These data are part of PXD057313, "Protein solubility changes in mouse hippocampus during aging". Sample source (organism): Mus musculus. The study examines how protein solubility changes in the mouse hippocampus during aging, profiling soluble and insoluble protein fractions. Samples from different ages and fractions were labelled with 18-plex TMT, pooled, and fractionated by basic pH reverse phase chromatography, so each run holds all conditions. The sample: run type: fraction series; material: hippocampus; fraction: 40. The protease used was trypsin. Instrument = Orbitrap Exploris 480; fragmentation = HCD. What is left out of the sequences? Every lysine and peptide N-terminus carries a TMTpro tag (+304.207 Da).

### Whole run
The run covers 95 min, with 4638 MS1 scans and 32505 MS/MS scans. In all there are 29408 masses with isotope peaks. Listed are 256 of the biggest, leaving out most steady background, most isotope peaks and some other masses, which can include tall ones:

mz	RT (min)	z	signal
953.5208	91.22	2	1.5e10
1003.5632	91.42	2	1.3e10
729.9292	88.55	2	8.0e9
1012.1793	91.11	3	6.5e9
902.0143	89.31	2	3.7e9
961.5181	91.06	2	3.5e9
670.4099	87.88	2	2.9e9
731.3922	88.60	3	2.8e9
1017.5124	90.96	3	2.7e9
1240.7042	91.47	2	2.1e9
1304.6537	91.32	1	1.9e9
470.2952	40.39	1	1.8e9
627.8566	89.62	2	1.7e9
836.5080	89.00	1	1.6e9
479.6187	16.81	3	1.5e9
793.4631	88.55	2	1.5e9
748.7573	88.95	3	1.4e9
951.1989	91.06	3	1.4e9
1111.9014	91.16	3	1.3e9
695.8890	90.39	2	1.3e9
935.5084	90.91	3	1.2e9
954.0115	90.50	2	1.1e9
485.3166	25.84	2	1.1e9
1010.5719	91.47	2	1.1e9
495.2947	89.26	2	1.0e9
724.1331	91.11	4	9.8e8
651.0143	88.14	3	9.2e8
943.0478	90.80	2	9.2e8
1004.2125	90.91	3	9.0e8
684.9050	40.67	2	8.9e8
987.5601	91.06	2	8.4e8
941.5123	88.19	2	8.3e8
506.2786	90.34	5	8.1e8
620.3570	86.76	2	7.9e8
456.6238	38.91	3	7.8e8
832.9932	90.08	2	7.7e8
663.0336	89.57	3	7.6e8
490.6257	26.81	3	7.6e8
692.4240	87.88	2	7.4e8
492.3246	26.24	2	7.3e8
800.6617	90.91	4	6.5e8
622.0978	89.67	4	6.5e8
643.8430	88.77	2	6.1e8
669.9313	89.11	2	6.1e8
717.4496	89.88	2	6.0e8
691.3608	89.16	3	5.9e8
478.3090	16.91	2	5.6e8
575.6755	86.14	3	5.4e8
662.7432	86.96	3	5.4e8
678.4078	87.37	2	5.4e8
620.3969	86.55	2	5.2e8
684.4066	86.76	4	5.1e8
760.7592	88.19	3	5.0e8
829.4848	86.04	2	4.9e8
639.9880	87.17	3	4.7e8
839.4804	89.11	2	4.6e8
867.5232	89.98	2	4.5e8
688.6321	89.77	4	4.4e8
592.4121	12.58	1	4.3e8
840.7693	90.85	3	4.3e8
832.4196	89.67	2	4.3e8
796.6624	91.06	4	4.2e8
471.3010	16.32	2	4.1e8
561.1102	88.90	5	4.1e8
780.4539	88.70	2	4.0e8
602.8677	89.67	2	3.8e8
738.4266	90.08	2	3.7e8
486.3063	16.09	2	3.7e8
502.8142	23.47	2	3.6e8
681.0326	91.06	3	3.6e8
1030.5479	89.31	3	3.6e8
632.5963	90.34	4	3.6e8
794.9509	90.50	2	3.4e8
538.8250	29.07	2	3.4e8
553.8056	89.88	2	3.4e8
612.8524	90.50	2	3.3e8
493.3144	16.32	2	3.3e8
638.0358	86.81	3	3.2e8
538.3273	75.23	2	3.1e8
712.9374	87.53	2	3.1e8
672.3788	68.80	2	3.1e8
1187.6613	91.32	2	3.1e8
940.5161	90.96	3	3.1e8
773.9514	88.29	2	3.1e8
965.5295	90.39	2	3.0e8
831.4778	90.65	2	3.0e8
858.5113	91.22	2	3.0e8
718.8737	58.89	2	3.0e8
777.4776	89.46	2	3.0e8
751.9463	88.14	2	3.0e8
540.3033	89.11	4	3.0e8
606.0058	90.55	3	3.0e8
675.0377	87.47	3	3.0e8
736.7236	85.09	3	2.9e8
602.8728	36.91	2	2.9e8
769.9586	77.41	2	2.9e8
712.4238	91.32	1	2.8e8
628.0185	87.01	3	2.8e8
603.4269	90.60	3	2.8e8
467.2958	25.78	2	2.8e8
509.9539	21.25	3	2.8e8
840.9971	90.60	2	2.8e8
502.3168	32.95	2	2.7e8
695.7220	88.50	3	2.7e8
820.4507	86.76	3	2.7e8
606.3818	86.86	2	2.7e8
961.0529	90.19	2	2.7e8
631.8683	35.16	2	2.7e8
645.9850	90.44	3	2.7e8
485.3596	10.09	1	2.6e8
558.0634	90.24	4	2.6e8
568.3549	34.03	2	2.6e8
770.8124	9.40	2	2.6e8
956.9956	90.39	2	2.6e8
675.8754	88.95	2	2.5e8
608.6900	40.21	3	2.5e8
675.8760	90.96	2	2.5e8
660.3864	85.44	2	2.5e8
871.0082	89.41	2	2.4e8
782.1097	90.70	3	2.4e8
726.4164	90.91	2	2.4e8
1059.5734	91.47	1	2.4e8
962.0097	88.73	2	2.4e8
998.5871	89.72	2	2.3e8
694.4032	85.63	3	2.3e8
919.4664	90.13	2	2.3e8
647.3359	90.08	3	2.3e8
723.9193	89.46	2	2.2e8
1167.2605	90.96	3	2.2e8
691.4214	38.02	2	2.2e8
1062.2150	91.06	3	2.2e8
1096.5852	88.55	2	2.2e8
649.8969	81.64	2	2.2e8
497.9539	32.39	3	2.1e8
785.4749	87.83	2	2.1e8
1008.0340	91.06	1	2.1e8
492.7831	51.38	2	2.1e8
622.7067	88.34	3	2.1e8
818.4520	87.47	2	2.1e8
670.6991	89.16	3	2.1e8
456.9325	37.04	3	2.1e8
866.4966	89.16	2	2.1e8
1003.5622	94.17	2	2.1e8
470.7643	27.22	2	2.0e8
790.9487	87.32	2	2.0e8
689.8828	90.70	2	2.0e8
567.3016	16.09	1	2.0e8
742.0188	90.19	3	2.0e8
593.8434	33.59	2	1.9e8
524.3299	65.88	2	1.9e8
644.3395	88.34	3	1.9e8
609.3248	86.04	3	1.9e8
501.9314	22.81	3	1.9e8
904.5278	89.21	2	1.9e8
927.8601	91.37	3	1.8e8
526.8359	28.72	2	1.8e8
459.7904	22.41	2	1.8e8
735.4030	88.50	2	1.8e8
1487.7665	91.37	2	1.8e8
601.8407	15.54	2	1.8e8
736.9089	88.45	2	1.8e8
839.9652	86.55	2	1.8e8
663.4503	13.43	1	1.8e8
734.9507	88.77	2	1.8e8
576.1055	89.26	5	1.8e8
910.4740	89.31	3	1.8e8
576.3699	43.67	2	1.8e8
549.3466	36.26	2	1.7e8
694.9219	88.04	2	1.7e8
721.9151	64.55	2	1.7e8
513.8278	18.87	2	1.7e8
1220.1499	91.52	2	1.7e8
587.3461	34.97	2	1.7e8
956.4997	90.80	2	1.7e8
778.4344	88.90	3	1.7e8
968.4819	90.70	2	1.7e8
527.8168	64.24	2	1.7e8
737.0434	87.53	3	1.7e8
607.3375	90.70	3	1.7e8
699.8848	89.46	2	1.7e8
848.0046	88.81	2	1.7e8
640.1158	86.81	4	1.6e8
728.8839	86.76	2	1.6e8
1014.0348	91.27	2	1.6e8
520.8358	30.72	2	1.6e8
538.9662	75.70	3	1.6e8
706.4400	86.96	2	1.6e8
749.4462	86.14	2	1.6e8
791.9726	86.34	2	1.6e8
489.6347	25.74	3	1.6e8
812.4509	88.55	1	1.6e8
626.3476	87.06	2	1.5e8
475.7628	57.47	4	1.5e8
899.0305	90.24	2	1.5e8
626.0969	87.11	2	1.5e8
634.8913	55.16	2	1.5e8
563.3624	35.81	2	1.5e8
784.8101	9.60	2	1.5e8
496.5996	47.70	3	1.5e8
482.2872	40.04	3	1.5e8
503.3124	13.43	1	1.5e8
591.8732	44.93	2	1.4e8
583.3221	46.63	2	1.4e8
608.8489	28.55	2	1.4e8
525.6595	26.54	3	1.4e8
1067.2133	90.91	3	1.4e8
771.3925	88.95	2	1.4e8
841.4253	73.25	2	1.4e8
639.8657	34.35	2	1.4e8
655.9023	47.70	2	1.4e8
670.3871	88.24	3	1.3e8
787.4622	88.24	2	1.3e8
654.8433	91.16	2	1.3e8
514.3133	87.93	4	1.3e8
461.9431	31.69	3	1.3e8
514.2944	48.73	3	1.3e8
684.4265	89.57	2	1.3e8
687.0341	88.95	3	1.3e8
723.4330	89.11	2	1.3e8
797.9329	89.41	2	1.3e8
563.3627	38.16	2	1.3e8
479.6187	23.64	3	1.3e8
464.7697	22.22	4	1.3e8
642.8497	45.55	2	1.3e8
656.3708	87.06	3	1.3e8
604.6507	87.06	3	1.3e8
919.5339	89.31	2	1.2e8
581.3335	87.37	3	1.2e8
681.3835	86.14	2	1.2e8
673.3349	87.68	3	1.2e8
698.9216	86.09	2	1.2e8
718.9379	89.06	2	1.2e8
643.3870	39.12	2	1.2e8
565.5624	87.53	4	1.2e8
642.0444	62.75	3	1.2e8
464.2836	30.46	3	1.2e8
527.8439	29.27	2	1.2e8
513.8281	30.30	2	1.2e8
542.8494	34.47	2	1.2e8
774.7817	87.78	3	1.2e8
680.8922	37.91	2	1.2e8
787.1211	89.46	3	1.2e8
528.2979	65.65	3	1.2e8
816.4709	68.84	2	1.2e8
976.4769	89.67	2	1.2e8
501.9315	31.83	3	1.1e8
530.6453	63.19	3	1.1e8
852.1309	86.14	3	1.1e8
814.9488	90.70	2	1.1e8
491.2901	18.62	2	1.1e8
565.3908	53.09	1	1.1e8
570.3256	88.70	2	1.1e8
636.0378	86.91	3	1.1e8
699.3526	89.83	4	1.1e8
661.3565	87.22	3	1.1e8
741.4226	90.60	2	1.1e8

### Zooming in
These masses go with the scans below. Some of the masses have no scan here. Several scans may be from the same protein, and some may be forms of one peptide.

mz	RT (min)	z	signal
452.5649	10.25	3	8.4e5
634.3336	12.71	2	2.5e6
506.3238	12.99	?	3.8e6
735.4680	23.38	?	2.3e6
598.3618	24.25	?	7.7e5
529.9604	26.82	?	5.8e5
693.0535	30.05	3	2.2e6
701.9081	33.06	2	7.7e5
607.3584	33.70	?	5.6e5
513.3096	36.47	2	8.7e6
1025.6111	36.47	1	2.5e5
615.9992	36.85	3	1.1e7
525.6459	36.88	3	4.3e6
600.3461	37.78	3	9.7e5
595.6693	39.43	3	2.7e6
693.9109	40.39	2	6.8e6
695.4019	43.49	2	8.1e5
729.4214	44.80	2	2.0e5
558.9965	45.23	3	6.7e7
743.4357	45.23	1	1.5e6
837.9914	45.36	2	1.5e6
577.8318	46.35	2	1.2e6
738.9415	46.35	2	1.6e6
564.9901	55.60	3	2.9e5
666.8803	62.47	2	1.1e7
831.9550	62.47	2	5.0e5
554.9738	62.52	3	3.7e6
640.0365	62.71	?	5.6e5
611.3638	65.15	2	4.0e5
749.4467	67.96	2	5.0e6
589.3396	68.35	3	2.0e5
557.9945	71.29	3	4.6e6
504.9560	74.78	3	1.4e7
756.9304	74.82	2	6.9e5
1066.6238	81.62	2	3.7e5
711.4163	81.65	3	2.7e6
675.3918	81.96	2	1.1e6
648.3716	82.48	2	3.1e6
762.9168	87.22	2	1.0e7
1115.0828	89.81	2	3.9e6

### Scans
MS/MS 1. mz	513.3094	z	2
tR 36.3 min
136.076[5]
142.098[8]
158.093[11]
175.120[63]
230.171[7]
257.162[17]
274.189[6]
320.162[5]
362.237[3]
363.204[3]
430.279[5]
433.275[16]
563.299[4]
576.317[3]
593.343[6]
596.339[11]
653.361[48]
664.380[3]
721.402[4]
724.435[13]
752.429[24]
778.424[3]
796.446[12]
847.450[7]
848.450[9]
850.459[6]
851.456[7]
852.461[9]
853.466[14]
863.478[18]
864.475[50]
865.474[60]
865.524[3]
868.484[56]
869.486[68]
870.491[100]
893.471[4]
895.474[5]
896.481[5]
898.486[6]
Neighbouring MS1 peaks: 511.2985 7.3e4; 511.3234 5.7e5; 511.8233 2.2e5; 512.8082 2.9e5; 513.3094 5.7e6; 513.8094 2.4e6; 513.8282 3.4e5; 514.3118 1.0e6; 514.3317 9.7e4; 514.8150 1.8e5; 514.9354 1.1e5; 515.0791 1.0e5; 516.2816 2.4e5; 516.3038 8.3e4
Fragment matches: 175.120 y_1; 274.189 y_2; 430.279 y_4; 593.343 y_5; 664.380 y_6; 362.237 b_1; 433.275 b_2; 596.339 b_3; 653.361 b_4; 752.429 b_5; 158.093 y_1-NH3; 257.162 y_2-NH3; 576.317 y_5-NH3; 724.435 a_5; 320.162 int YGV; 136.076 immonium Y
Best match: GAYGVVR - confident

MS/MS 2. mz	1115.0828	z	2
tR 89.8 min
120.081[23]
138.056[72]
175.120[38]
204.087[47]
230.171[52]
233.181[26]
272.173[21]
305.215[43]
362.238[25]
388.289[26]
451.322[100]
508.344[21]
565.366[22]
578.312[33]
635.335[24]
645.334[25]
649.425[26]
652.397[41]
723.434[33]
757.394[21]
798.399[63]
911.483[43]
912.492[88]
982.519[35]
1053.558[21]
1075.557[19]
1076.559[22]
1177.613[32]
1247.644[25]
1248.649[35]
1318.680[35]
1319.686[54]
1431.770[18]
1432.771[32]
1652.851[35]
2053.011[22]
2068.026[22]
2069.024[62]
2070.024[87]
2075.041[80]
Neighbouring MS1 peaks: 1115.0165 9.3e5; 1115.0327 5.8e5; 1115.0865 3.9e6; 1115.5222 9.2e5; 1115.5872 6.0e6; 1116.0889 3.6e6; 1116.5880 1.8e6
Fragment matches: 175.120 y_1; 272.173 y_2; 645.334 y_6; 912.492 y_9; 1075.557 y_10; 1247.644 y_12; 1318.680 y_13; 1431.770 y_14; 362.238 b_1; 578.312 b_3; 635.335 b_4; 798.399 b_5; 911.483 b_6; 982.519 b_7; 1053.558 b_8; 305.215 tag ion; 1076.559 y_10 isotope; 1248.649 y_12 isotope; 1319.686 y_13 isotope
Best match: GSEGYLAATYPAVGQTSPR - confident

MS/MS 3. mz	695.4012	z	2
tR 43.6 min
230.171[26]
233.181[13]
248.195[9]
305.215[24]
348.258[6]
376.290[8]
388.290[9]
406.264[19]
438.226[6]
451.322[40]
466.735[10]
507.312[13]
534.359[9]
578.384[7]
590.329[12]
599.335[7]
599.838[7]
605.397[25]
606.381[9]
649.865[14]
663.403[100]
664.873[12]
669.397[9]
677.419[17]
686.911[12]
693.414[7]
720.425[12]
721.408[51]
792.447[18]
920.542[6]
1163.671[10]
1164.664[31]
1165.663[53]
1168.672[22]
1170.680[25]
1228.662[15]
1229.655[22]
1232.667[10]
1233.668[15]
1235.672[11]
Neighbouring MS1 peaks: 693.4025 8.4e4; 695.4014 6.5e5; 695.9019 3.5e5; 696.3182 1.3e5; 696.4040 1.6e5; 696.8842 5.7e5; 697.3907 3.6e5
Fragment matches: 451.322 y_1; 669.397 y_3; 406.264 b_1; 507.312 b_2; 606.381 b_3; 721.408 b_4; 792.447 b_5; 534.359 y_2-CH4SO; 605.397 y_3-CH4SO; 720.425 y_4-CH4SO; 920.542 y_6-CH4SO; 578.384 a_3; 693.414 a_4; 663.403 prec-CH4SO++; 305.215 tag ion
Best match: TTVDAM(+15.99)K - confident

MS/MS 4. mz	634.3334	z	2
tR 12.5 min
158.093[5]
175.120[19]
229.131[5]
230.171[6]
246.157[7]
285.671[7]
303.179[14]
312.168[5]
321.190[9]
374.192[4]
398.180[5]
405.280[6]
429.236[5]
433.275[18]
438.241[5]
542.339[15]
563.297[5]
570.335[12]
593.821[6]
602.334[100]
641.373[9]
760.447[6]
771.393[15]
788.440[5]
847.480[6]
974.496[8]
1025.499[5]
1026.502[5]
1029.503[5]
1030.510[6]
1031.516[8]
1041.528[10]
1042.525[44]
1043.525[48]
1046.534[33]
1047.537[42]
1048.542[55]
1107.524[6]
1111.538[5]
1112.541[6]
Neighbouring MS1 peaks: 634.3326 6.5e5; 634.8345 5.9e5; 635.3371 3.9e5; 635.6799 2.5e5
Fragment matches: 175.120 y_1; 246.157 y_2; 433.275 b_1; 570.335 b_2; 641.373 b_3; 788.440 b_4; 438.241 b_5++; 158.093 y_1-NH3; 229.131 y_2-NH3; 563.297 y_5-CH4SO; 771.393 y_7-CH4SO; 429.236 b_5-H2O++; 405.280 a_1; 542.339 a_2; 760.447 a_4; 602.334 prec-CH4SO++
Best match: QHAFSM(+15.99)AR - confident

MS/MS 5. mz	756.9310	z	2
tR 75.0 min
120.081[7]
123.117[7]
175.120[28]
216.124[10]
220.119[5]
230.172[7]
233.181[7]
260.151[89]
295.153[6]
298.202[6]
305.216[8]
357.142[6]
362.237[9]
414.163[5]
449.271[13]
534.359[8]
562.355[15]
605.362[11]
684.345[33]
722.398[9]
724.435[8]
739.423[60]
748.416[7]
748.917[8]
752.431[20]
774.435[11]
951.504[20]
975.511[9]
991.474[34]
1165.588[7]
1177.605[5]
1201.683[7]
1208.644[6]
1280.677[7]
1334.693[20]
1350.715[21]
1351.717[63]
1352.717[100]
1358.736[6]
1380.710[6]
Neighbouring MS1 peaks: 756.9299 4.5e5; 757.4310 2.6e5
Fragment matches: 175.120 y_1; 739.423 y_6; 951.504 y_8; 362.237 b_1; 449.271 b_2; 562.355 b_3; 774.435 b_5; 975.511 b_7; 1201.683 b_9; 295.153 y_2-NH3; 722.398 y_6-NH3; 534.359 a_3; 748.416 prec-NH3++; 414.163 int PDNS; 305.216 tag ion; 748.917 prec-NH3++ isotope
Best match: GSLPDNSILHR - confident

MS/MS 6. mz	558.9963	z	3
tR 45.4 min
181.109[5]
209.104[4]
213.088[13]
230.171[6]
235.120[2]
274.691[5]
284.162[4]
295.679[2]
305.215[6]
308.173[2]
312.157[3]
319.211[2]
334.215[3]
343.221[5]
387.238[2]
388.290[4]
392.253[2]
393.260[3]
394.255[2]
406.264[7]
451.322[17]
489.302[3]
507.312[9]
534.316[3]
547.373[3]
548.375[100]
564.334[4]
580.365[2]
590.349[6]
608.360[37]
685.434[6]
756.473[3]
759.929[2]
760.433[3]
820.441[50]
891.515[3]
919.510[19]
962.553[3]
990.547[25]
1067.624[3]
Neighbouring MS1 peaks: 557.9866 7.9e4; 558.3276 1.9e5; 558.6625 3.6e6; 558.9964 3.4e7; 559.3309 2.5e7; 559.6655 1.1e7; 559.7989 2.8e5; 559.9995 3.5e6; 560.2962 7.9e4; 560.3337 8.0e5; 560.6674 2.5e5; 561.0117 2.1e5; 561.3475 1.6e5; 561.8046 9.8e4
Fragment matches: 451.322 y_1; 548.375 y_2; 274.691 y_2++; 685.434 y_3; 343.221 y_3++; 756.473 y_4; 1067.624 y_7; 534.316 y_7++; 406.264 b_1; 507.312 b_2; 608.360 b_3; 820.441 b_5; 919.510 b_6; 990.547 b_7; 489.302 b_2-H2O; 590.349 b_3-H2O; 580.365 a_3; 891.515 a_6; 962.553 a_7; 181.109 int AH-CO; 209.104 int AH; 213.088 int PD; 235.120 int HP; 308.173 int VAH; 312.157 int PDV; 305.215 tag ion
Best match: TTTPDVAHPK - confident

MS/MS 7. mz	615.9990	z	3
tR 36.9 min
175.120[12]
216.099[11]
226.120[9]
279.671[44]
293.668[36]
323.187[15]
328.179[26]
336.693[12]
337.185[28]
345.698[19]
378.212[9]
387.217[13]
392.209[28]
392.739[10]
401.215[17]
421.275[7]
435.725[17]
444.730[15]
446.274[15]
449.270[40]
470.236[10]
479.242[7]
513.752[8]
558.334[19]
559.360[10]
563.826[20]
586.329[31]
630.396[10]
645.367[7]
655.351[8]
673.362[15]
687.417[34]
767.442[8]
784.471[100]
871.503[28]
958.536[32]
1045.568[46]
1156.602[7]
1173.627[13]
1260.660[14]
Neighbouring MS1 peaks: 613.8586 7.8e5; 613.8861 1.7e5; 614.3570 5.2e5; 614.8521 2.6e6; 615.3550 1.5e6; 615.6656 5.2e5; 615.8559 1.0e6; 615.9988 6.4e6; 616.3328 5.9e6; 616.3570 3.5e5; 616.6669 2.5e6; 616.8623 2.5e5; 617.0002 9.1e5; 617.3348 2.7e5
Fragment matches: 175.120 y_1; 446.274 y_4; 559.360 y_5; 630.396 y_6; 687.417 y_7; 784.471 y_8; 392.739 y_8++; 871.503 y_9; 958.536 y_10; 1045.568 y_11; 1173.627 y_12; 1260.660 y_13; 449.270 b_2; 586.329 b_3; 293.668 b_3++; 673.362 b_4; 337.185 b_4++; 401.215 b_5++; 444.730 b_6++; 767.442 y_8-NH3; 1156.602 y_12-NH3; 655.351 b_4-H2O; 328.179 b_4-H2O++; 392.209 b_5-H2O++; 435.725 b_6-H2O++; 479.242 b_7-H2O++; 421.275 a_2; 558.334 a_3; 645.367 a_4; 216.099 int SQ; 226.120 int PGA
Best match: GSHSQSSSPGALTLGR - confident

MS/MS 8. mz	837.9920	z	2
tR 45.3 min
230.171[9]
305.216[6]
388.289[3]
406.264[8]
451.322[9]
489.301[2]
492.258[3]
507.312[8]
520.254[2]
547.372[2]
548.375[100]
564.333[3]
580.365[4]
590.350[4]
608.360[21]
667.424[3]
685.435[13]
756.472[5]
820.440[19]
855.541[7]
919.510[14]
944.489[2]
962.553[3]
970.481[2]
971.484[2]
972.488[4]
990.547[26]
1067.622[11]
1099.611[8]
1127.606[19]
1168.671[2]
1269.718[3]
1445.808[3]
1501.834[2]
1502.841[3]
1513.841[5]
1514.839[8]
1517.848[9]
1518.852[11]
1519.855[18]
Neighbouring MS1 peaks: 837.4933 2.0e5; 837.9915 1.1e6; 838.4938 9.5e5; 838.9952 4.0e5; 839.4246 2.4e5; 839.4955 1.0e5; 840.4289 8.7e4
The same neutral mass as scan 6, at another charge and at about the same time. The peaks in common include scan 6's b_5, b_6, b_7, y_1, y_2, y_3, y_4 and y_7.
Fragment matches: 451.322 y_1; 548.375 y_2; 685.435 y_3; 756.472 y_4; 855.541 y_5; 1067.622 y_7; 1168.671 y_8; 1269.718 y_9; 406.264 b_1; 507.312 b_2; 608.360 b_3; 820.440 b_5; 919.510 b_6; 990.547 b_7; 1127.606 b_8; 667.424 y_3-H2O; 489.301 b_2-H2O; 590.350 b_3-H2O; 580.365 a_3; 962.553 a_7; 1099.611 a_8; 520.254 int PDVAH; 305.216 tag ion
Best match: TTTPDVAHPK - confident

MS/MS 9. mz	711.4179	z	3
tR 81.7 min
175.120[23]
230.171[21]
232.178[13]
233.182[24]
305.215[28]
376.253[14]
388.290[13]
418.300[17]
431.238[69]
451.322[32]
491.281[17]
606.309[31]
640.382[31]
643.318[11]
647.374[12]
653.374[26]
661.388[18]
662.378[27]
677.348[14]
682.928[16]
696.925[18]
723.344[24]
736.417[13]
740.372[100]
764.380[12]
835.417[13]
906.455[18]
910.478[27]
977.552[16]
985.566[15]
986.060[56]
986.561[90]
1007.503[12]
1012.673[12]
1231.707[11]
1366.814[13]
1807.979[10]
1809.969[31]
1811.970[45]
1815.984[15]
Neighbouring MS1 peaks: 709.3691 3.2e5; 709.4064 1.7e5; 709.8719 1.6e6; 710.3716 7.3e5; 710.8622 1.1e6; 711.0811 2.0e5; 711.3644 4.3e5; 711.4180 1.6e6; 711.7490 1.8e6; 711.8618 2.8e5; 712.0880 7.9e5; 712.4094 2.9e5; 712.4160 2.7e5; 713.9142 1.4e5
Fragment matches: 451.322 y_1; 1012.673 y_3; 376.253 b_1; 491.281 b_2; 606.309 b_3; 677.348 b_4; 764.380 b_5; 835.417 b_6; 906.455 b_7; 1007.503 b_8; 305.215 tag ion
Best match: ADDASAATIEKK - confident

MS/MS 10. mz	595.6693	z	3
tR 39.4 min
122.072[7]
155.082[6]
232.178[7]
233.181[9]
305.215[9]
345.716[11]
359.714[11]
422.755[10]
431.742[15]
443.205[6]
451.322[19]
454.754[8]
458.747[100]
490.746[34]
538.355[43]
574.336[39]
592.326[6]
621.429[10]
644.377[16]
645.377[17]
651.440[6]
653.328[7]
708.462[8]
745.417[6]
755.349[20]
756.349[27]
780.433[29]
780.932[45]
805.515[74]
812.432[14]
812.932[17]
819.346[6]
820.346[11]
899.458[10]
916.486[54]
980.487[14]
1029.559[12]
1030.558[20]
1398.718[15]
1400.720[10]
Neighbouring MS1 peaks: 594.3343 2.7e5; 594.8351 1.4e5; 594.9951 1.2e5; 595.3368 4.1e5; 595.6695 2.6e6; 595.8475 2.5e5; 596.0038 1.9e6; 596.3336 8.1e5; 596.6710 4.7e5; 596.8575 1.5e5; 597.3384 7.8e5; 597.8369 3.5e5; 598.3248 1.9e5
Fragment matches: 451.322 y_1; 538.355 y_2; 651.440 y_3; 708.462 y_4; 805.515 y_5; 359.714 b_3++; 980.487 b_5; 490.746 b_5++; 916.486 b_5-CH4SO; 574.336 prec-CH4SO+++; 305.215 tag ion
Best match: RQEM(+15.99)DPGLSK - confident

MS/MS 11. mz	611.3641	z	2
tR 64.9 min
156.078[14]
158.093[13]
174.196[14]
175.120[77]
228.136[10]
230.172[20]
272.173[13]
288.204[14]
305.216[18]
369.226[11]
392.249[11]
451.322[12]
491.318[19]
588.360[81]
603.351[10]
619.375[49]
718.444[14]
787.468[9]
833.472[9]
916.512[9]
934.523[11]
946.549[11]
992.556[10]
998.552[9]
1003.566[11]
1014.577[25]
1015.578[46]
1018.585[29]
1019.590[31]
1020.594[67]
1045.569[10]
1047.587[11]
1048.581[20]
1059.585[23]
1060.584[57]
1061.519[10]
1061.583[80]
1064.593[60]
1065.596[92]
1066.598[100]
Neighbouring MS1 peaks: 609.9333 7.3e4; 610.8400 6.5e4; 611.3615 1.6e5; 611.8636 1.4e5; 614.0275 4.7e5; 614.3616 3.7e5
Fragment matches: 175.120 y_1; 288.204 y_2; 603.351 y_5; 392.249 b_1; 619.375 b_3; 833.472 b_5; 934.523 b_6; 158.093 y_1-NH3; 916.512 b_6-H2O; 305.216 tag ion
Best match: SQVDVTLR - probable

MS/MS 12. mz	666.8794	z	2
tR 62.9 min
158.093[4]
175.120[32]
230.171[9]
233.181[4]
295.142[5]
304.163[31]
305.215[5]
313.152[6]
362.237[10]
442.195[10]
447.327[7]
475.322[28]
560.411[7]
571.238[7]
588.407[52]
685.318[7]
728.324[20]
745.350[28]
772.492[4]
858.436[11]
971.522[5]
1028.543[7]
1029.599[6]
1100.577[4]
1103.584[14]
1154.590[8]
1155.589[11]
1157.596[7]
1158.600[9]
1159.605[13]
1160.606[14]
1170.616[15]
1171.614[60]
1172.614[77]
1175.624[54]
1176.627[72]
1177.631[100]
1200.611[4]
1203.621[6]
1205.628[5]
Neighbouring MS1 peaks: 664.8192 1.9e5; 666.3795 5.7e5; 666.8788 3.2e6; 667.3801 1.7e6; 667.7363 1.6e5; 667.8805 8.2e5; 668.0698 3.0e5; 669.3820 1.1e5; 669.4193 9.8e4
Fragment matches: 175.120 y_1; 304.163 y_2; 745.350 y_6; 858.436 y_7; 971.522 y_8; 362.237 b_1; 475.322 b_2; 588.407 b_3; 772.492 b_5; 1029.599 b_7; 158.093 y_1-NH3; 728.324 y_6-NH3; 447.327 a_2; 560.411 a_3; 295.142 int PSQ-H2O; 313.152 int PSQ; 442.195 int PSQE; 571.238 int PSQEE; 305.215 tag ion
Best match: GLLPSQEER - confident

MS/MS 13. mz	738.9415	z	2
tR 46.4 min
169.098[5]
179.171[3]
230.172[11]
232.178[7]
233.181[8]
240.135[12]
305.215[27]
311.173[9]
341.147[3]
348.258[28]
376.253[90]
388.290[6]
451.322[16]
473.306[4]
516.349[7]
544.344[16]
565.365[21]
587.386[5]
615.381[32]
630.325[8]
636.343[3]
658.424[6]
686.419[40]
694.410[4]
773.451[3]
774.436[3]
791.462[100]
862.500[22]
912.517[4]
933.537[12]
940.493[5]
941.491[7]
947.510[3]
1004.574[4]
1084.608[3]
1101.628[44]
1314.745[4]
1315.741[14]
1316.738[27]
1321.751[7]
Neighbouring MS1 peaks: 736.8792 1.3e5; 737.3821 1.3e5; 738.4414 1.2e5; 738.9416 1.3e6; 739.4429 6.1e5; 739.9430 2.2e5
Fragment matches: 451.322 y_1; 565.365 y_2; 694.410 y_3; 791.462 y_4; 862.500 y_5; 933.537 y_6; 1004.574 y_7; 1101.628 y_8; 376.253 b_1; 473.306 b_2; 544.344 b_3; 615.381 b_4; 686.419 b_5; 912.517 b_7; 773.451 y_4-H2O; 774.436 y_4-NH3; 1084.608 y_8-NH3; 348.258 a_1; 516.349 a_3; 587.386 a_4; 658.424 a_5; 169.098 int PA; 240.135 int PAA; 311.173 int PAAA; 341.147 int PEN; 305.215 tag ion
Best match: APAAAPENK - confident

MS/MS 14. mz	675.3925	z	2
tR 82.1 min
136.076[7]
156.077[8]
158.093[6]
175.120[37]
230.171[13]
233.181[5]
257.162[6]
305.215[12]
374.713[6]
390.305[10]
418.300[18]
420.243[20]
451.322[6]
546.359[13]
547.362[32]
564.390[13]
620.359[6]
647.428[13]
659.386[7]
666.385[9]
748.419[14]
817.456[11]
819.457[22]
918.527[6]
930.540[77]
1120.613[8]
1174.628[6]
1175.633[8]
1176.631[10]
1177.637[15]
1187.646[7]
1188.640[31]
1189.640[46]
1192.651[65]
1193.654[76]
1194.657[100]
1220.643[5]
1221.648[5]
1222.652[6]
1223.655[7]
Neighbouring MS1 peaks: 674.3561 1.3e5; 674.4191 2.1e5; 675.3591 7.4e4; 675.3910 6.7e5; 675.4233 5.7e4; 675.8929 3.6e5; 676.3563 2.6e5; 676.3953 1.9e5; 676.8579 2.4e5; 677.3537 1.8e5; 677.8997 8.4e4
Fragment matches: 175.120 y_1; 659.386 y_7; 817.456 y_9; 930.540 y_10; 420.243 b_1; 620.359 b_3; 748.419 b_5; 819.457 b_6; 918.527 b_7; 158.093 y_1-NH3; 257.162 y_2-NH3; 666.385 prec-H2O++; 305.215 tag ion
Best match: DLSAGAVSAVR - confident

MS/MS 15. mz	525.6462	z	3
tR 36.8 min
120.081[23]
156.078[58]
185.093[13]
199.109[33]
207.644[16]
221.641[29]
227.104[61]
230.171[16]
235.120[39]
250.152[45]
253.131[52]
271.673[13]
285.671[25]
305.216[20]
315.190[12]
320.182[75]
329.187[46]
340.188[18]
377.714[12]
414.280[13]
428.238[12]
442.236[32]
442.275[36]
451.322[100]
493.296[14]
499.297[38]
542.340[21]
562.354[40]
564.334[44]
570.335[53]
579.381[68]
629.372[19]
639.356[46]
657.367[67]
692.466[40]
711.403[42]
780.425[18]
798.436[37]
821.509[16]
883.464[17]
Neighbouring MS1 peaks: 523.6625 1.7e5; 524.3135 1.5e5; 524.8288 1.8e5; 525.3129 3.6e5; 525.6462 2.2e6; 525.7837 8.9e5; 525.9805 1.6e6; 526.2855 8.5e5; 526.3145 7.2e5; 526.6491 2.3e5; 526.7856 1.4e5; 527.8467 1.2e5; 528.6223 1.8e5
Fragment matches: 451.322 y_1; 579.381 y_2; 692.466 y_3; 821.509 y_4; 442.275 b_1; 221.641 b_1++; 499.297 b_2; 250.152 b_2++; 570.335 b_3; 285.671 b_3++; 657.367 b_4; 329.187 b_4++; 377.714 b_5++; 883.464 b_6; 442.236 b_6++; 562.354 y_2-NH3; 639.356 b_4-H2O; 320.182 b_4-H2O++; 414.280 a_1; 542.340 a_3; 629.372 a_4; 185.093 int SP; 199.109 int PE-CO; 227.104 int PE; 340.188 int PEL; 305.216 tag ion
Best match: HGASPELQK - confident

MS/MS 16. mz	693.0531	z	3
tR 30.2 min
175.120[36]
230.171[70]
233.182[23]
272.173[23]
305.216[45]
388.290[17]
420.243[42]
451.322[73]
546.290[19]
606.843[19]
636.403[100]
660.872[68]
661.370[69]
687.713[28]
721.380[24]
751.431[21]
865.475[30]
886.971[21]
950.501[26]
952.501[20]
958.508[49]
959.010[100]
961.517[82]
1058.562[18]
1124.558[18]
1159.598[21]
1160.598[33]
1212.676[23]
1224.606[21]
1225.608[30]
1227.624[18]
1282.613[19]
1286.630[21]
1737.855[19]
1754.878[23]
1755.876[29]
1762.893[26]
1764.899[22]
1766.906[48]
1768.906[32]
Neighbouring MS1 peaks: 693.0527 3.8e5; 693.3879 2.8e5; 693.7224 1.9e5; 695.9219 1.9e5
Fragment matches: 451.322 y_1; 636.403 y_3; 751.431 y_4; 865.475 y_5; 1124.558 y_8; 1225.608 y_9; 420.243 b_1; 1212.676 b_6; 606.843 b_6++; 721.380 b_8++; 305.216 tag ion
Best match: DKTSGDNDGQK - confident

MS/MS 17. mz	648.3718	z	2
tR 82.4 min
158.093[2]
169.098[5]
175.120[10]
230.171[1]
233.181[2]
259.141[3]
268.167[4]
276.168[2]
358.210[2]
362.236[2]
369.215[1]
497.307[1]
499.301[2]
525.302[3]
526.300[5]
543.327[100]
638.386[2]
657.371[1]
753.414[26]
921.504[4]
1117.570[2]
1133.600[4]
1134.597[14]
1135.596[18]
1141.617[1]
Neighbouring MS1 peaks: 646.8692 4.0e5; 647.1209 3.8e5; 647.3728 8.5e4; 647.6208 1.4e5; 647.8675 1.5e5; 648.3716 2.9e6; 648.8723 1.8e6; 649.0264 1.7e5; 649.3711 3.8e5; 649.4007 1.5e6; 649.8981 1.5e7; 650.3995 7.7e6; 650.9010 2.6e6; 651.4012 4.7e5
Fragment matches: 175.120 y_1; 276.168 y_2; 543.327 y_5; 362.236 b_1; 525.302 b_2; 638.386 b_3; 753.414 b_4; 921.504 b_6; 158.093 y_1-NH3; 259.141 y_2-NH3; 358.210 y_3-NH3; 526.300 y_5-NH3; 497.307 a_2; 169.098 int PA; 268.167 int PAV; 369.215 int PAVT
Best match: GYLDPAVTR - confident

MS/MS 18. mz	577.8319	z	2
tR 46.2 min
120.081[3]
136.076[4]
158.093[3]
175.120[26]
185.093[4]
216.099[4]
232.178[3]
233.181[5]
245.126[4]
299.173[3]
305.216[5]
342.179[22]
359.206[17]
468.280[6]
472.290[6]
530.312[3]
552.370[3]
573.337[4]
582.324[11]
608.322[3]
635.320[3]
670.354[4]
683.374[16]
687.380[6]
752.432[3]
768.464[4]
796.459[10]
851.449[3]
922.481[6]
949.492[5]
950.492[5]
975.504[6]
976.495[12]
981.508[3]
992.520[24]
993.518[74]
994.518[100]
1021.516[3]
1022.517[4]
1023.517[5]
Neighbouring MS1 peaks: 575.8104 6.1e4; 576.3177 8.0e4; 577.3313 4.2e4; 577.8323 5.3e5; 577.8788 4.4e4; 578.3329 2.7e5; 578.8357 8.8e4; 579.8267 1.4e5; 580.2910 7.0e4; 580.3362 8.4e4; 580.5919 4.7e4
Fragment matches: 175.120 y_1; 359.206 y_3; 472.290 y_4; 573.337 y_5; 687.380 y_6; 468.280 b_1; 582.324 b_2; 683.374 b_3; 796.459 b_4; 158.093 y_1-NH3; 245.126 y_2-NH3; 342.179 y_3-NH3; 670.354 y_6-NH3; 768.464 a_4; 136.076 immonium Y; 305.216 tag ion
Best match: YNTLPSR - confident

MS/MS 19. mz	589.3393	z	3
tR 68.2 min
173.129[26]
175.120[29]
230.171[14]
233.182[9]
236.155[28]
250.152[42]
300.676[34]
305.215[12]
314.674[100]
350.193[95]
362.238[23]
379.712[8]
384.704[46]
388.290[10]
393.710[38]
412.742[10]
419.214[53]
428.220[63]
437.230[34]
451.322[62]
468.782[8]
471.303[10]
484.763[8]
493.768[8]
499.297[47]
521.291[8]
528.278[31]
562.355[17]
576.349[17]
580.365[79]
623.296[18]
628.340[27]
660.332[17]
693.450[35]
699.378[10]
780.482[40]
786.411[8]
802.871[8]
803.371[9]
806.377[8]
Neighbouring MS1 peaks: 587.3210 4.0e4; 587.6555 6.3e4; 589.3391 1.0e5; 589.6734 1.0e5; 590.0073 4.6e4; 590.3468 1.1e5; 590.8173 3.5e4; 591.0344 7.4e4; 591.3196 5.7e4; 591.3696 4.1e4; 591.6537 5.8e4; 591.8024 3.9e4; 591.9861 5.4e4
Fragment matches: 451.322 y_1; 580.365 y_2; 693.450 y_3; 780.482 y_4; 362.238 b_1; 499.297 b_2; 250.152 b_2++; 628.340 b_3; 314.674 b_3++; 699.378 b_4; 350.193 b_4++; 786.411 b_5; 393.710 b_5++; 437.230 b_6++; 493.768 b_7++; 562.355 y_2-H2O; 384.704 b_5-H2O++; 428.220 b_6-H2O++; 484.763 b_7-H2O++; 528.278 b_8-H2O++; 471.303 a_2; 305.215 tag ion
Best match: GHEASSLSLEK - confident

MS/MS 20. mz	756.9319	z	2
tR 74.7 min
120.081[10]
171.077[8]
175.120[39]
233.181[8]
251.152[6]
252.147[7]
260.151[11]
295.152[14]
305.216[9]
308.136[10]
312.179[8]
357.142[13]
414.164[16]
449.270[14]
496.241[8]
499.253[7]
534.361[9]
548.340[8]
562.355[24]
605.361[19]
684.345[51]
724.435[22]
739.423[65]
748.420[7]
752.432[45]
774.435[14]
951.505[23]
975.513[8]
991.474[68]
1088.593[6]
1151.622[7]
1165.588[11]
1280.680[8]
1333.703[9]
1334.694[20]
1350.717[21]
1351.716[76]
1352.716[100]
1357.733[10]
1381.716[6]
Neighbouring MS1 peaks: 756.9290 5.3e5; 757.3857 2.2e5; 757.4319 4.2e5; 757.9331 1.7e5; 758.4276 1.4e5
Same precursor as scan 5 and at about the same time. Recurring here: scan 5's b_2, b_3, b_5, b_7, y_1, y_6 and y_8.
Fragment matches: 175.120 y_1; 312.179 y_2; 739.423 y_6; 951.505 y_8; 1151.622 y_10; 449.270 b_2; 562.355 b_3; 774.435 b_5; 975.513 b_7; 1088.593 b_8; 295.152 y_2-NH3; 534.361 a_3; 748.420 prec-NH3++; 414.164 int PDNS; 305.216 tag ion
Best match: GSLPDNSILHR - confident

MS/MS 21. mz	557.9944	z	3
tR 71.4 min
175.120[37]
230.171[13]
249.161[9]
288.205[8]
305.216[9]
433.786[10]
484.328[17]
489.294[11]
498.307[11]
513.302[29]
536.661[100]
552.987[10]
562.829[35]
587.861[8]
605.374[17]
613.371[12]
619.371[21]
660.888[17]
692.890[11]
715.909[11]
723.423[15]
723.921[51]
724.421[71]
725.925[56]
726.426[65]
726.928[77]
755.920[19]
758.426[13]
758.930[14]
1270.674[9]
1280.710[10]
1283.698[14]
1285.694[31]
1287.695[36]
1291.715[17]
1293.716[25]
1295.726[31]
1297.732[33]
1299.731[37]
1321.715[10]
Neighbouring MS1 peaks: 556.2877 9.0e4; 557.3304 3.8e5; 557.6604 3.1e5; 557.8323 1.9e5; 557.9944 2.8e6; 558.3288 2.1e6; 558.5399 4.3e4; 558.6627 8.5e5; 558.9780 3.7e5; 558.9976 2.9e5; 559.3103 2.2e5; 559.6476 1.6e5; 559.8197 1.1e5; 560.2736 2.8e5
Fragment matches: 175.120 y_1; 288.205 y_2; 433.786 b_2++; 498.307 b_3++; 562.829 b_4++; 619.371 b_5++; 692.890 b_6++; 484.328 y_4-CH4SO; 613.371 y_5-CH4SO; 536.661 prec-CH4SO+++; 305.216 tag ion
Best match: EKEELM(+15.99)LR - probable

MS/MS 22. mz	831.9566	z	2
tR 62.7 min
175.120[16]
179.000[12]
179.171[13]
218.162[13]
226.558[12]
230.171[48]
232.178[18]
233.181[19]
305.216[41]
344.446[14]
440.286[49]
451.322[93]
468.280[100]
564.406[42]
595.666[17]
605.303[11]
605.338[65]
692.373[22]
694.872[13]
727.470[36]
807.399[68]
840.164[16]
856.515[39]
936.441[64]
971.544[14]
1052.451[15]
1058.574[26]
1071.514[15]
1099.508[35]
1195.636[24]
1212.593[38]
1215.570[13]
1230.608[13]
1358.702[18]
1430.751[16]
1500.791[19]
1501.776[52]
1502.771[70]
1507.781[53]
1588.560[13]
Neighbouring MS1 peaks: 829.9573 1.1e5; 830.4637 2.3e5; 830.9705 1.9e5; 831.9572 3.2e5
Fragment matches: 451.322 y_1; 564.406 y_2; 727.470 y_3; 856.515 y_4; 971.544 y_5; 1058.574 y_6; 1195.636 y_7; 468.280 b_1; 605.338 b_2; 692.373 b_3; 807.399 b_4; 936.441 b_5; 1099.508 b_6; 1212.593 b_7; 440.286 a_1; 1071.514 a_6; 305.216 tag ion
Best match: YHSDEYIK - confident

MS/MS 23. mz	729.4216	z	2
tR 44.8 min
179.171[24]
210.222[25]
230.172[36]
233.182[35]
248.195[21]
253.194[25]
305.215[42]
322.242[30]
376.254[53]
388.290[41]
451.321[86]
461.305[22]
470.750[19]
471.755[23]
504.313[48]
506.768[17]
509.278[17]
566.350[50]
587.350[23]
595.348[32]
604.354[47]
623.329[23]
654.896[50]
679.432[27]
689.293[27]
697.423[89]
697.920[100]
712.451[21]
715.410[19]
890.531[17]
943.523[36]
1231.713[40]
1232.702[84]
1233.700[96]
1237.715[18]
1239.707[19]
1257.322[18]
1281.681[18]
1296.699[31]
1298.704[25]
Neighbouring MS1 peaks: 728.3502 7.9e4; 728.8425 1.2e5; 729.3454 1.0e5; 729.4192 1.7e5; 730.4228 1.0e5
Fragment matches: 451.321 y_1; 566.350 y_2; 679.432 y_3; 376.254 b_1; 504.313 b_2; 890.531 y_5-CH4SO; 587.350 b_3-CH4SO; 715.410 b_4-CH4SO; 943.523 b_6-CH4SO; 697.423 prec-CH4SO++; 305.215 tag ion; 697.920 prec-CH4SO++ isotope
Best match: AQM(+15.99)QIDK - confident

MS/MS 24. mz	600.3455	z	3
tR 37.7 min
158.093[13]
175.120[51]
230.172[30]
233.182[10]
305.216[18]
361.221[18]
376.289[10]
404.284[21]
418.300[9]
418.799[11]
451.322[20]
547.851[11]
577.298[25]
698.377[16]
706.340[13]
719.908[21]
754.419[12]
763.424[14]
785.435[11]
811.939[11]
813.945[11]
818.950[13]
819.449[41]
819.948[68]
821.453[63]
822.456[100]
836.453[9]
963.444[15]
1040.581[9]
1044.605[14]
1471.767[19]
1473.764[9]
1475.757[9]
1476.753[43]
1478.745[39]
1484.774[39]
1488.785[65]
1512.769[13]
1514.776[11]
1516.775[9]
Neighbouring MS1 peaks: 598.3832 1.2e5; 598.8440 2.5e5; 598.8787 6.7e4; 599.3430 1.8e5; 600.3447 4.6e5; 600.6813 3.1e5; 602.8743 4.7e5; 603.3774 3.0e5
Fragment matches: 175.120 y_1; 361.221 y_3; 577.298 y_5; 706.340 y_6; 963.444 y_8; 698.377 y_9++; 404.284 b_1; 418.799 b_2++; 719.908 b_7++; 763.424 b_8++; 158.093 y_1-NH3; 754.419 b_8-H2O++; 376.289 a_1; 305.216 tag ion
Best match: VKQEESESVR - confident

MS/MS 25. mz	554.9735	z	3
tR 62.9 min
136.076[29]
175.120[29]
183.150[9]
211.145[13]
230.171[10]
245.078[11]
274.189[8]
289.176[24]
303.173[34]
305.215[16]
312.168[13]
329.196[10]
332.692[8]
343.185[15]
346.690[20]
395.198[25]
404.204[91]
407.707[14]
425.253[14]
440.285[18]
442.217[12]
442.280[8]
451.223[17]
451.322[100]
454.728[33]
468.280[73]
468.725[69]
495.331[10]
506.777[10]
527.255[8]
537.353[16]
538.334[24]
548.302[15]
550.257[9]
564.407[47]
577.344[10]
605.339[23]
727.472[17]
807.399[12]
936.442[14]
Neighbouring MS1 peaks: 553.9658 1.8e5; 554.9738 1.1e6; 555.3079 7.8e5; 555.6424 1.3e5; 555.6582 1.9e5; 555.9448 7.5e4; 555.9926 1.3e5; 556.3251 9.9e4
Same neutral mass as scan 22, at another charge and at about the same time. The peaks in common include scan 22's b_1, b_2, b_4, b_5, y_1, y_2 and y_3.
Fragment matches: 451.322 y_1; 564.407 y_2; 727.472 y_3; 468.280 b_1; 605.339 b_2; 303.173 b_2++; 346.690 b_3++; 807.399 b_4; 404.204 b_4++; 936.442 b_5; 468.725 b_5++; 550.257 b_6++; 395.198 b_4-H2O++; 440.285 a_1; 577.344 a_2; 245.078 int DE; 136.076 immonium Y; 305.215 tag ion
Best match: YHSDEYIK - confident

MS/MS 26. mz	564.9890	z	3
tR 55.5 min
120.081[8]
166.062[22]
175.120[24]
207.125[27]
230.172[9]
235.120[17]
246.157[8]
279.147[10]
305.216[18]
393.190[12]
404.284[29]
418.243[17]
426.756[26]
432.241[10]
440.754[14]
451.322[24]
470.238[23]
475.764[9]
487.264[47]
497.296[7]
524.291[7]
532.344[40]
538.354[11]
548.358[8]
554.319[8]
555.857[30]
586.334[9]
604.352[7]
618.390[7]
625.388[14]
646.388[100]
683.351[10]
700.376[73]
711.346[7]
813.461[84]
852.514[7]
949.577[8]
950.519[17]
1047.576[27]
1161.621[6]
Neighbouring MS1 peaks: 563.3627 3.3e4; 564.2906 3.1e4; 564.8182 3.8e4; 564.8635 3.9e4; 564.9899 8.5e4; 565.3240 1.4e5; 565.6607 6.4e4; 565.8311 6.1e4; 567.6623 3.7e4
Fragment matches: 175.120 y_1; 487.264 y_4; 586.334 y_5; 700.376 y_6; 813.461 y_7; 950.519 y_8; 475.764 y_8++; 1047.576 y_9; 524.291 y_9++; 1161.621 y_10; 404.284 b_1; 532.344 b_2; 646.388 b_3; 440.754 b_5++; 497.296 b_6++; 554.319 b_7++; 470.238 y_4-NH3; 683.351 y_6-NH3; 432.241 b_5-NH3++; 618.390 a_3; 207.125 int PH-CO; 235.120 int PH; 305.216 tag ion
Best match: VQNPHLNVPSQR - confident

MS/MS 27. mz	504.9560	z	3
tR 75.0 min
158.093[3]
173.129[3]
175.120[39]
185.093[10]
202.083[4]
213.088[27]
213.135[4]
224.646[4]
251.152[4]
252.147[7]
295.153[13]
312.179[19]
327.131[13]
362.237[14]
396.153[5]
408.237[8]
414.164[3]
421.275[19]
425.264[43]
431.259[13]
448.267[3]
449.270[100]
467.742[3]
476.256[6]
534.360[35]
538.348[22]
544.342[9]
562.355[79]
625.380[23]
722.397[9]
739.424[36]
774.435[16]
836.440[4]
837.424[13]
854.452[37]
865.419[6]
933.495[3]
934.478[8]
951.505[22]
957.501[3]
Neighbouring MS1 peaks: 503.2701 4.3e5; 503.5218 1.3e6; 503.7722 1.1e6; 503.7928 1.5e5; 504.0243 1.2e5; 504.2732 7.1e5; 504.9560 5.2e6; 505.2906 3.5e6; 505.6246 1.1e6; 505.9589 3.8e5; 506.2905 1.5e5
The same neutral mass as scan 5, in a different charge state and at about the same time. Recurring here: that scan's b_1, b_2, b_3, b_5, y_1, y_6 and y_8.
Fragment matches: 175.120 y_1; 312.179 y_2; 425.264 y_3; 213.135 y_3++; 538.348 y_4; 625.380 y_5; 739.424 y_6; 854.452 y_7; 951.505 y_8; 476.256 y_8++; 362.237 b_1; 449.270 b_2; 562.355 b_3; 774.435 b_5; 158.093 y_1-NH3; 295.153 y_2-NH3; 408.237 y_3-NH3; 722.397 y_6-NH3; 836.440 y_7-H2O; 837.424 y_7-NH3; 933.495 y_8-H2O; 934.478 y_8-NH3; 467.742 y_8-NH3++; 431.259 b_2-H2O; 544.342 b_3-H2O; 957.501 b_7-H2O; 421.275 a_2; 534.360 a_3; 185.093 int PD-CO; 202.083 int NS; 213.088 int PD; 251.152 int LH; 327.131 int PDN; 414.164 int PDNS
Best match: GSLPDNSILHR - confident

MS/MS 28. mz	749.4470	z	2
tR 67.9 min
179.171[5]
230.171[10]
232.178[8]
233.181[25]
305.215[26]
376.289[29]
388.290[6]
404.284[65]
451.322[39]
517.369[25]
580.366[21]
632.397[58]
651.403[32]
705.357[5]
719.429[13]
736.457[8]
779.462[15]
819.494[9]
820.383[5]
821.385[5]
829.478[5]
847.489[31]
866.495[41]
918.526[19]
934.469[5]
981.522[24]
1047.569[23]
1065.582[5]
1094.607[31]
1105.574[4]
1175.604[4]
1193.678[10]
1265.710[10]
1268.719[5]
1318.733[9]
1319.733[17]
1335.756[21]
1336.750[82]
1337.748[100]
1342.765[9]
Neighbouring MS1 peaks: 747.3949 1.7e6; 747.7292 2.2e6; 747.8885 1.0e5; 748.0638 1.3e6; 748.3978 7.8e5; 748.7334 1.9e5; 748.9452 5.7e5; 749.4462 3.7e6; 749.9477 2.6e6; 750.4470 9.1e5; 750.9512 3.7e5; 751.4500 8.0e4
Fragment matches: 451.322 y_1; 580.366 y_2; 651.403 y_3; 779.462 y_4; 866.495 y_5; 981.522 y_6; 1094.607 y_7; 404.284 b_1; 517.369 b_2; 632.397 b_3; 719.429 b_4; 847.489 b_5; 918.526 b_6; 1047.569 b_7; 829.478 b_5-H2O; 376.289 a_1; 819.494 a_5; 305.215 tag ion
Best match: VIDSQAEK - confident

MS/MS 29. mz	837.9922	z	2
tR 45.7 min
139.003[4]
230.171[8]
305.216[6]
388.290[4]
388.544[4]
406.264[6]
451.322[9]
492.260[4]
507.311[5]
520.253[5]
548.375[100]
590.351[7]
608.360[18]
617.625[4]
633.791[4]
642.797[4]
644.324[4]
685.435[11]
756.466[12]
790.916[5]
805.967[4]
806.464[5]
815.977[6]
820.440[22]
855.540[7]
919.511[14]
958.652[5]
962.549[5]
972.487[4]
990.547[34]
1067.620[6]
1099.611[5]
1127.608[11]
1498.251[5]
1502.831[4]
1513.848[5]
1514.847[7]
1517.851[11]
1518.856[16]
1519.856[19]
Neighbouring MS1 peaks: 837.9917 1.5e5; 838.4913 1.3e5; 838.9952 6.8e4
Same precursor as scan 8 and at about the same time. Recurring here: that scan's b_7, b_8, y_1, y_2, y_3, y_4, y_5 and y_7.
Fragment matches: 451.322 y_1; 548.375 y_2; 685.435 y_3; 756.466 y_4; 855.540 y_5; 1067.620 y_7; 406.264 b_1; 507.311 b_2; 608.360 b_3; 820.440 b_5; 919.511 b_6; 990.547 b_7; 1127.608 b_8; 590.351 b_3-H2O; 962.549 a_7; 1099.611 a_8; 520.253 int PDVAH; 305.216 tag ion
Best match: TTTPDVAHPK - confident

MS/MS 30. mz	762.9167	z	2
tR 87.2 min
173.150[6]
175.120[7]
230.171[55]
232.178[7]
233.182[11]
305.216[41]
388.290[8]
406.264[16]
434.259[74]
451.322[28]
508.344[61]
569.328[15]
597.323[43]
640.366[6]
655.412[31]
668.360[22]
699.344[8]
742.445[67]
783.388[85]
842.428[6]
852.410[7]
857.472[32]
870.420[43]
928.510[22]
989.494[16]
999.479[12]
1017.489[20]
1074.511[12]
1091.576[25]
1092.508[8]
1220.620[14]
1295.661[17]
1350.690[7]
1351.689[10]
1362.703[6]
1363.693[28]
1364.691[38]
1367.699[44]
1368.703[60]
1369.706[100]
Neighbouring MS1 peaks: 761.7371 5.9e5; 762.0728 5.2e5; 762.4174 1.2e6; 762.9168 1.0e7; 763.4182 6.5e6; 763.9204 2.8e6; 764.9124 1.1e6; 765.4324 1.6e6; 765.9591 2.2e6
Fragment matches: 451.322 y_1; 508.344 y_2; 655.412 y_3; 742.445 y_4; 857.472 y_5; 928.510 y_6; 1091.576 y_7; 434.259 b_1; 597.323 b_2; 668.360 b_3; 783.388 b_4; 870.420 b_5; 1017.489 b_6; 1074.511 b_7; 852.410 b_5-H2O; 999.479 b_6-H2O; 406.264 a_1; 569.328 a_2; 640.366 a_3; 842.428 a_5; 989.494 a_6; 305.216 tag ion
Best match: EYADSFGK - confident

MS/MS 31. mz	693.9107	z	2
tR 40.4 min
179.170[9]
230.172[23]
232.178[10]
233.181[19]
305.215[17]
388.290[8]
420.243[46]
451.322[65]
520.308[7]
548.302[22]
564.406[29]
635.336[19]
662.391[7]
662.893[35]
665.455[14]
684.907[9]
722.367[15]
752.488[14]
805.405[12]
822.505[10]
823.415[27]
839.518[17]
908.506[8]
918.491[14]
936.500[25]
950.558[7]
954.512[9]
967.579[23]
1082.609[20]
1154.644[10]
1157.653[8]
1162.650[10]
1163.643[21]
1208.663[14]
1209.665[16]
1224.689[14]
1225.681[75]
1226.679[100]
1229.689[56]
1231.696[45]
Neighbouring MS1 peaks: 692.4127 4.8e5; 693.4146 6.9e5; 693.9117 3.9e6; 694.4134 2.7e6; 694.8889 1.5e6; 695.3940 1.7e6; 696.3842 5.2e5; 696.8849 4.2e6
Fragment matches: 451.322 y_1; 564.406 y_2; 665.455 y_3; 752.488 y_4; 839.518 y_5; 967.579 y_6; 420.243 b_1; 548.302 b_2; 635.336 b_3; 722.367 b_4; 823.415 b_5; 936.500 b_6; 950.558 y_6-NH3; 805.405 b_5-H2O; 918.491 b_6-H2O; 520.308 a_2; 908.506 a_6; 684.907 prec-H2O++; 305.215 tag ion
Best match: DQSSTLK - confident

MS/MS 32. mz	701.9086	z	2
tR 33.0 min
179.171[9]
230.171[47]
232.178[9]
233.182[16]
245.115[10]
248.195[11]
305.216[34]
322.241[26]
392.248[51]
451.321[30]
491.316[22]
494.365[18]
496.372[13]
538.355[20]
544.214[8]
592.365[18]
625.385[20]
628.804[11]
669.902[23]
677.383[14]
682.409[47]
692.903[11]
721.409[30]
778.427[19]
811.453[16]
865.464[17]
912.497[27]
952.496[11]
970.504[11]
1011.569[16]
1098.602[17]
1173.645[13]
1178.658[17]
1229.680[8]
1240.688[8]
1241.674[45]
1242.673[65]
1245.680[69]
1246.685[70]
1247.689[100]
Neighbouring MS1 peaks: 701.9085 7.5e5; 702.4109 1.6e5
Fragment matches: 451.321 y_1; 538.355 y_2; 625.385 y_3; 682.409 y_4; 811.453 y_5; 912.497 y_6; 1011.569 y_7; 392.248 b_1; 491.316 b_2; 592.365 b_3; 721.409 b_4; 778.427 b_5; 865.464 b_6; 952.496 b_7; 692.903 prec-H2O++; 305.216 tag ion
Best match: SVTEGSSK - confident

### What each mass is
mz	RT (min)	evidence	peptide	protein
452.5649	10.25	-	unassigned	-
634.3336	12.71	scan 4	QHAFSM(+15.99)AR	Syn1
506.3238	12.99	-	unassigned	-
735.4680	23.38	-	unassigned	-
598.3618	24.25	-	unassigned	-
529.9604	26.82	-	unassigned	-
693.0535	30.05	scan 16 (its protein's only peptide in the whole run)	DKTSGDNDGQK	Pcp4 (rests on one peptide)
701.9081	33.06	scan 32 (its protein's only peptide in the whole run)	SVTEGSSK	Clpx (rests on one peptide)
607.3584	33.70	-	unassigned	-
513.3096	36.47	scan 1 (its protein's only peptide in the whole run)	GAYGVVR	Camkk1 (rests on one peptide)
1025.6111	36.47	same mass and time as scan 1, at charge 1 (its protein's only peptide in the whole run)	GAYGVVR	Camkk1 (rests on one peptide)
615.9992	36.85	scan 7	GSHSQSSSPGALTLGR	Syn1
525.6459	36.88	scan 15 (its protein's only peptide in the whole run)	HGASPELQK	Pex11b (rests on one peptide)
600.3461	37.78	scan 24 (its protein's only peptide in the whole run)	VKQEESESVR	Pla2g7 (rests on one peptide)
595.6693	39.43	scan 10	RQEM(+15.99)DPGLSK	Sorbs2
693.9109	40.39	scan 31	DQSSTLK	Sorbs2
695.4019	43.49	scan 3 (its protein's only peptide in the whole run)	TTVDAM(+15.99)K	Chmp5 (rests on one peptide)
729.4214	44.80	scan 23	AQM(+15.99)QIDK	Kiaa1549
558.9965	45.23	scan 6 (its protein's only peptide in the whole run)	TTTPDVAHPK	Oxr1 (rests on one peptide)
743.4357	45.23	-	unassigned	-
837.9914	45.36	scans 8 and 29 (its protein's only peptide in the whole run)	TTTPDVAHPK	Oxr1 (rests on one peptide)
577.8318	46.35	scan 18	YNTLPSR	Fmnl2
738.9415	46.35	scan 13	APAAAPENK	Kiaa1549
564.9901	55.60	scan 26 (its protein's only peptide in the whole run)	VQNPHLNVPSQR	Akap11 (rests on one peptide)
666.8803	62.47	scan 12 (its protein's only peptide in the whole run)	GLLPSQEER	Ttc9 (rests on one peptide)
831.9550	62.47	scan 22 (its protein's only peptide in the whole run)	YHSDEYIK	Hdac2 (rests on one peptide)
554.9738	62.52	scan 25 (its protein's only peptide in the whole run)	YHSDEYIK	Hdac2 (rests on one peptide)
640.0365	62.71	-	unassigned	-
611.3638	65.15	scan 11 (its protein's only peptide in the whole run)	SQVDVTLR	H2-K1 (rests on one peptide)
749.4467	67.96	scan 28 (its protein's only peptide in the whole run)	VIDSQAEK	Traf3 (rests on one peptide)
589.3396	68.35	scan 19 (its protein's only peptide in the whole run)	GHEASSLSLEK	Mga (rests on one peptide)
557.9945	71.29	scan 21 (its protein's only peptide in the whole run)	EKEELM(+15.99)LR	Ezr (rests on one peptide)
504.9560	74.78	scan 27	GSLPDNSILHR	Sorbs2
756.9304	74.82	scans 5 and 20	GSLPDNSILHR	Sorbs2
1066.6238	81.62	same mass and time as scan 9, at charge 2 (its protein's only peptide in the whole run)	ADDASAATIEKK	Wbp11 (rests on one peptide)
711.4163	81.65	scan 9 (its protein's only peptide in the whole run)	ADDASAATIEKK	Wbp11 (rests on one peptide)
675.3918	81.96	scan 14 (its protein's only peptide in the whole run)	DLSAGAVSAVR	Asrgl1 (rests on one peptide)
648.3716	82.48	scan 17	GYLDPAVTR	Fmnl2
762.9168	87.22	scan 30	EYADSFGK	Pcyt2
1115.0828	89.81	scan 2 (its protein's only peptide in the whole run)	GSEGYLAATYPAVGQTSPR	Nf1 (rests on one peptide)

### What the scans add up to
- Scans 4 and 7: 2 peptides of Synapsin-1 (Syn1, O88935). These scans cover residues 187-194 and 431-446 of its 706 residues.
- Scans 5, 10, 20, 27 and 31: 3 peptides of Sorbin and SH3 domain-containing protein 2 (Sorbs2, Q3UTJ2). These scans cover residues 264-270, 766-775 and 828-838 of its 1180 residues.
- Scans 13 and 23: 2 peptides of UPF0606 protein KIAA1549 (Kiaa1549, Q68FD9). These scans cover residues 1422-1430 and 1557-1563 of its 1940 residues.
- Scans 17 and 18: 2 peptides of Formin-like protein 2 (Fmnl2, A2APV2). These scans cover residues 85-93 and 200-206 of its 1086 residues.